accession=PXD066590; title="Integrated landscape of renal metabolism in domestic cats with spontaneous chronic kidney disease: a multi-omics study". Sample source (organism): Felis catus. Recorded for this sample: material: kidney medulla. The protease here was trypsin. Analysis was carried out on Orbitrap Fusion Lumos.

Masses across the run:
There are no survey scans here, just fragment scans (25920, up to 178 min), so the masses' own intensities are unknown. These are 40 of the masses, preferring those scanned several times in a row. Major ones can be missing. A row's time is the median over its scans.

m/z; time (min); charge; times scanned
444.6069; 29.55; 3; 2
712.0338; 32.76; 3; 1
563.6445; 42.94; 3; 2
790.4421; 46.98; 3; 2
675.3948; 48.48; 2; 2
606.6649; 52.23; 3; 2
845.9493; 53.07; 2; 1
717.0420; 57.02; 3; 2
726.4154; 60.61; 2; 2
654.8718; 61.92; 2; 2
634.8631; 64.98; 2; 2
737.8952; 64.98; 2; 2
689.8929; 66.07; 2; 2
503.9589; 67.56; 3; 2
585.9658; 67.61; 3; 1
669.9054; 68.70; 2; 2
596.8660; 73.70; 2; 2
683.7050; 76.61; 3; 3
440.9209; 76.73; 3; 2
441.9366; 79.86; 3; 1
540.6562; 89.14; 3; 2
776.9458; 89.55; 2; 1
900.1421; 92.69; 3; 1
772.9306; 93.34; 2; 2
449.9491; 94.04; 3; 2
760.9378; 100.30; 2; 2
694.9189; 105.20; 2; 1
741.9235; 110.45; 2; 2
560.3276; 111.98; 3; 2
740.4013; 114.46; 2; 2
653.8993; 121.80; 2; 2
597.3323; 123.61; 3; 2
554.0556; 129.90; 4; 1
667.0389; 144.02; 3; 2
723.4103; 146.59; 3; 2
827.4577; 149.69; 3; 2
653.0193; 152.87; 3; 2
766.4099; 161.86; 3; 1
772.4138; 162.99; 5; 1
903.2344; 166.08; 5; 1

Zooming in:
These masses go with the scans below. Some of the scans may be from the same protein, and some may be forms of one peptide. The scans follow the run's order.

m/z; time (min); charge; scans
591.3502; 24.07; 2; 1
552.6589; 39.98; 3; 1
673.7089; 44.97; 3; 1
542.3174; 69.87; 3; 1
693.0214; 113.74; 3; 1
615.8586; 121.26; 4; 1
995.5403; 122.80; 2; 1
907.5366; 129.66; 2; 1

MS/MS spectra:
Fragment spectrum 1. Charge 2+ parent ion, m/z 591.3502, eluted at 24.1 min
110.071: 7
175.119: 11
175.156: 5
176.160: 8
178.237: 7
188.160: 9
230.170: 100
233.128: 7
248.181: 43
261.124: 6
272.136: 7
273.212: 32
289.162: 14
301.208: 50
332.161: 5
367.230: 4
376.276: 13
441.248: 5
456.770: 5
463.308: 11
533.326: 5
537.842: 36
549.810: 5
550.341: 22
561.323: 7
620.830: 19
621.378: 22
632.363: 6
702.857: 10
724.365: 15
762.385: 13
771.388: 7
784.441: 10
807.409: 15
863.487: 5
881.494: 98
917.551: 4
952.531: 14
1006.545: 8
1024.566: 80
Peak labels: 376.276 y1+ +K(+229.16), 463.308 y2+ +S, 550.341 y3+ +S, 621.378 y4+ +A, 784.441 y5+ +Y, 881.494 y6+ +P, 441.248 y6++, 301.208 b1+ +(+229.16)-A, 561.323 b3+ +PY, 632.363 b4+ +A, 863.487 y6-H2O+, 273.212 a1+, 533.326 a3+, 332.161 internal PYA, 230.170 intact tag
ID: (+229.16)-APYASSK(+229.16)
Probability correct: 99%
Also possible: n/a

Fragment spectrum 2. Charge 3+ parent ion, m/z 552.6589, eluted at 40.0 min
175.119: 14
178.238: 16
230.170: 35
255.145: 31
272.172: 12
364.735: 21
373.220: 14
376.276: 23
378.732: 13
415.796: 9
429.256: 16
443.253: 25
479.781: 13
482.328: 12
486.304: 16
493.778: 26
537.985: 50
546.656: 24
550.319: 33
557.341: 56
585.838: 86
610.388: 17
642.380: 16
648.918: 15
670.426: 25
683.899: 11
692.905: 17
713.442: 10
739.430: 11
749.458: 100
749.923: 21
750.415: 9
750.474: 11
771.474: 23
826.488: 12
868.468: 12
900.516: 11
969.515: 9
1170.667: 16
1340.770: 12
Peak labels: 175.119 y1+ +R, 272.172 y2+ +P, 373.220 y3+ +T, 486.304 y4+ +I, 557.341 y5+ +A, 670.426 y6+ +L, 771.474 y7+ +T, 900.516 y8+ +E, 378.732 b4++, 443.253 b5++ +E, 493.778 b6++ +T, 550.319 b7++ +L, 1170.667 b8+ +A, 585.838 b8++, 642.380 b9++ +I, 692.905 b10++ +T, 255.145 y2-NH3+, 482.328 b2-NH3+, 610.388 b3-NH3+, 739.430 b4-NH3+, 868.468 b5-NH3+, 969.515 b6-NH3+, 683.899 b10-H2O++, 546.656 parent-H2O+++, 230.170 intact tag
ID: (+229.16)-RLQEETLAITPR
Probability correct: 99%
Also possible: n/a

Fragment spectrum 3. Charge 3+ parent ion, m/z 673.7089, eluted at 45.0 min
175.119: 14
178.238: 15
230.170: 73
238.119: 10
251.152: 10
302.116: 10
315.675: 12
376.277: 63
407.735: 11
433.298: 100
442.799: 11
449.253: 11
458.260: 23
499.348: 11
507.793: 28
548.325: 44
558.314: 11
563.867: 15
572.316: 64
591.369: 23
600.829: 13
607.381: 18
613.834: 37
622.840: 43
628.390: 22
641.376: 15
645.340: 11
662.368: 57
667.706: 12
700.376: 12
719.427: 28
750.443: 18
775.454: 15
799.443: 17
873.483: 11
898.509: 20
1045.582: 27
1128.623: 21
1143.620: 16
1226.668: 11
Peak labels: 376.277 y1+ +K(+229.16), 433.298 y2+ +G, 548.325 y3+ +N(+0.98), 662.368 y4+ +N, 775.454 y5+ +I, 251.152 b2++ +(+229.16)-RD, 315.675 b3++ +E, 407.735 b5++ +IA, 458.260 b6++ +T, 507.793 b7++ +V, 1143.620 b8+ +E, 572.316 b8++, 622.840 b9++ +T, 645.340 y4-NH3+, 449.253 b6-H2O++, 1226.668 b9-H2O+, 613.834 b9-H2O++, 667.706 parent-H2O+++, 230.170 intact tag
ID: (+229.16)-RDEIATVETINN(+0.98)GK(+229.16)
Probability correct: 99%
Also possible: n/a

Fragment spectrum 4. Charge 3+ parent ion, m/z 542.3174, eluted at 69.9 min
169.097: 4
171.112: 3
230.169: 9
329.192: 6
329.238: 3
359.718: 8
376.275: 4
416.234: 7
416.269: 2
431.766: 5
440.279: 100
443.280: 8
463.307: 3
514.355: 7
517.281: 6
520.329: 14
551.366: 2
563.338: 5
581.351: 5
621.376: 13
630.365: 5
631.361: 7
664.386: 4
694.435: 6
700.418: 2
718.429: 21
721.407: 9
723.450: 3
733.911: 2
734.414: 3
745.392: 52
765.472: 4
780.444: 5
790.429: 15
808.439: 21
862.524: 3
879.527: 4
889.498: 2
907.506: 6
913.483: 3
Peak labels: 376.275 y1+ +K(+229.16), 463.307 y2+ +S, 520.329 y3+ +G, 621.376 y4+ +T, 718.429 y5+ +P, 359.718 y5++, 329.238 b1+ +(+229.16)-V, 416.269 b2+ +S, 563.338 b3+ +F, 664.386 b4+ +T, 721.407 b5+ +G, 808.439 b6+ +S, 907.506 b7+ +V, 700.418 y5-H2O+, 790.429 b6-H2O+, 889.498 b7-H2O+, 780.444 a6+, 230.169 intact tag
ID: (+229.16)-VSFTGSVPTGSK(+229.16)
Probability correct: 99%
Also possible: n/a

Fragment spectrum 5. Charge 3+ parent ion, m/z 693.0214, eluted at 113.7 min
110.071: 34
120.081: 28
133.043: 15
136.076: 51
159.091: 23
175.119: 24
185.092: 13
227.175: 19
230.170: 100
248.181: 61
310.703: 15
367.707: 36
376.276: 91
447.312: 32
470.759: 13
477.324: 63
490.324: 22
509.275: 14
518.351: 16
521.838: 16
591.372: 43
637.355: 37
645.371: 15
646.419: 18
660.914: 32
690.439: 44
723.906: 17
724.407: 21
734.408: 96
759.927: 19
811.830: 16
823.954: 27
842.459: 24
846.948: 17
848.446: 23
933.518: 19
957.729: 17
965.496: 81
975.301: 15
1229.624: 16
Peak labels: 376.276 y1+ +K(+229.16), 477.324 y2+ +T, 637.355 y3+ +C(+57.02), 734.408 y4+ +P, 367.707 y4++, 848.446 y5+ +N, 490.324 b2+ +(+229.16)-FI, 591.372 b3+ +T, 690.439 b4+ +V, 965.496 b6+ +C(+57.02)D, 120.081 Imm-F, 133.043 Imm-C(cam), 136.076 Imm-Y, 230.170 intact tag
ID: (+229.16)-FITVC(+57.02)DYTNPC(+57.02)TK(+229.16)
Probability correct: 99%
Also possible: n/a

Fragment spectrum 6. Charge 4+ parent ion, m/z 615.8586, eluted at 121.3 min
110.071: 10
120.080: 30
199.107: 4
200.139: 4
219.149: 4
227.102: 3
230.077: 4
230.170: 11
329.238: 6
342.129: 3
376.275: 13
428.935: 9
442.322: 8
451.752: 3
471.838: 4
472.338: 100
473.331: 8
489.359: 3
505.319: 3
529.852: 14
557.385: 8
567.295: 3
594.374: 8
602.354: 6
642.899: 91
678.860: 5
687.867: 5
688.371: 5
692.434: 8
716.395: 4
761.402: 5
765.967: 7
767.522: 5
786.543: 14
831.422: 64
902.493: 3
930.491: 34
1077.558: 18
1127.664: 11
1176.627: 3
Peak labels: 376.275 y1+ +K(+229.16), 489.359 y2+ +L, 472.338 y4++ +PK(+229.16), 529.852 y5++ +D, 594.374 y6++ +E, 642.899 y7++ +P, 428.935 y7+++, 692.434 y8++ +V, 765.967 y9++ +F, 329.238 b1+ +(+229.16)-V, 442.322 b2+ +L, 602.354 b3+ +C(+57.02), 716.395 b5+ +GG, 831.422 b6+ +D, 930.491 b7+ +V, 1077.558 b8+ +F, 1176.627 b9+ +V, 902.493 a7+, 199.107 internal PE-CO, 227.102 internal PE, 230.077 internal GGD, 342.129 internal PED, 120.080 Imm-F, 230.170 intact tag
ID: (+229.16)-VLC(+57.02)GGDVFVPEDPK(+229.16)LK(+229.16)
Probability correct: 99%
Also possible: n/a

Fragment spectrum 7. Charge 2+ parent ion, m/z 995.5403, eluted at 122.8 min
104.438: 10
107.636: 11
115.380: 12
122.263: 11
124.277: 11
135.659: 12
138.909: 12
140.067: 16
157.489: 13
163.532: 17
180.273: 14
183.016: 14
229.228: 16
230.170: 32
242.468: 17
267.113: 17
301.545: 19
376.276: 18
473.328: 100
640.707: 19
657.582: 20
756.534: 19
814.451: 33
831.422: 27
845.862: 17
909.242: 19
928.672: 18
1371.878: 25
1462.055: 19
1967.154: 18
Peak labels: 376.276 y1+ +K(+229.16), 473.328 y2+ +P, 814.451 y5+ +PED, 831.422 b6+, 230.170 intact tag
ID: (+229.16)-VLC(+57.02)GGDVFVPEDPK(+229.16)
Probability correct: 90%
Also possible: n/a

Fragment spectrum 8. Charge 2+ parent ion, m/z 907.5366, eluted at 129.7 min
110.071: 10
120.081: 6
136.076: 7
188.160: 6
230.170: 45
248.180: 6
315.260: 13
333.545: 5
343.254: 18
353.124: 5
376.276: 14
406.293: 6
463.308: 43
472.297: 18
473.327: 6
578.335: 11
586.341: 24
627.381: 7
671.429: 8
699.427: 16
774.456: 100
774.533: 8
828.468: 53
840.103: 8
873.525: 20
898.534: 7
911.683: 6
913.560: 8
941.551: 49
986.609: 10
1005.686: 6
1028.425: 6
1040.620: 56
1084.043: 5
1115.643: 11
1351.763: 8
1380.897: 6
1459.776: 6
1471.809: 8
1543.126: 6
Peak labels: 376.276 y1+ +K(+229.16), 463.308 y2+ +S, 578.335 y3+ +D, 774.456 y5+ +PV, 873.525 y6+ +V, 986.609 y7+ +L, 1115.643 y8+ +E, 1471.809 y11+ +ENL, 343.254 b1+ +(+229.16)-I, 472.297 b2+ +E, 586.341 b3+ +N, 699.427 b4+ +L, 828.468 b5+ +E, 941.551 b6+ +L, 1040.620 b7+ +V, 1351.763 b10+ +PVD, 315.260 a1+, 671.429 a4+, 913.560 a6+, 898.534 parent-H2O++, 230.170 intact tag
ID: (+229.16)-IENLELVPVDSK(+229.16)
Probability correct: 99%
Also possible: n/a

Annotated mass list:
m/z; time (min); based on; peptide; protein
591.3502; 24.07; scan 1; (+229.16)-APYASSK(+229.16); VIL1
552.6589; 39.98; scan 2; (+229.16)-RLQEETLAITPR; VIL1
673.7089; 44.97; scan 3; (+229.16)-RDEIATVETINN(+0.98)GK(+229.16); ALDH9A1
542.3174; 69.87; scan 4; (+229.16)-VSFTGSVPTGSK(+229.16); ALDH9A1
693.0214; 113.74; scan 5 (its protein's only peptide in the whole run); (+229.16)-FITVC(+57.02)DYTNPC(+57.02)TK(+229.16); MYD88 (rests on one peptide)
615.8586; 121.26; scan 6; (+229.16)-VLC(+57.02)GGDVFVPEDPK(+229.16)LK(+229.16); ALDH9A1
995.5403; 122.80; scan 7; (+229.16)-VLC(+57.02)GGDVFVPEDPK(+229.16); ALDH9A1
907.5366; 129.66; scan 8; (+229.16)-IENLELVPVDSK(+229.16); VIL1

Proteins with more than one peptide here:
- Scans 1, 2 and 8: 3 peptides of Villin-1 (VIL1, A0ABI7YPH3). These scans cover residues 405-416 and 602-620 of its 827 residues.
- Scans 3, 4, 6 and 7: 4 peptides of Aldehyde dehydrogenase domain-containing protein (ALDH9A1, A0ABI7W1M2). These scans cover residues 112-125, 252-263 and 377-392 of its 518 residues.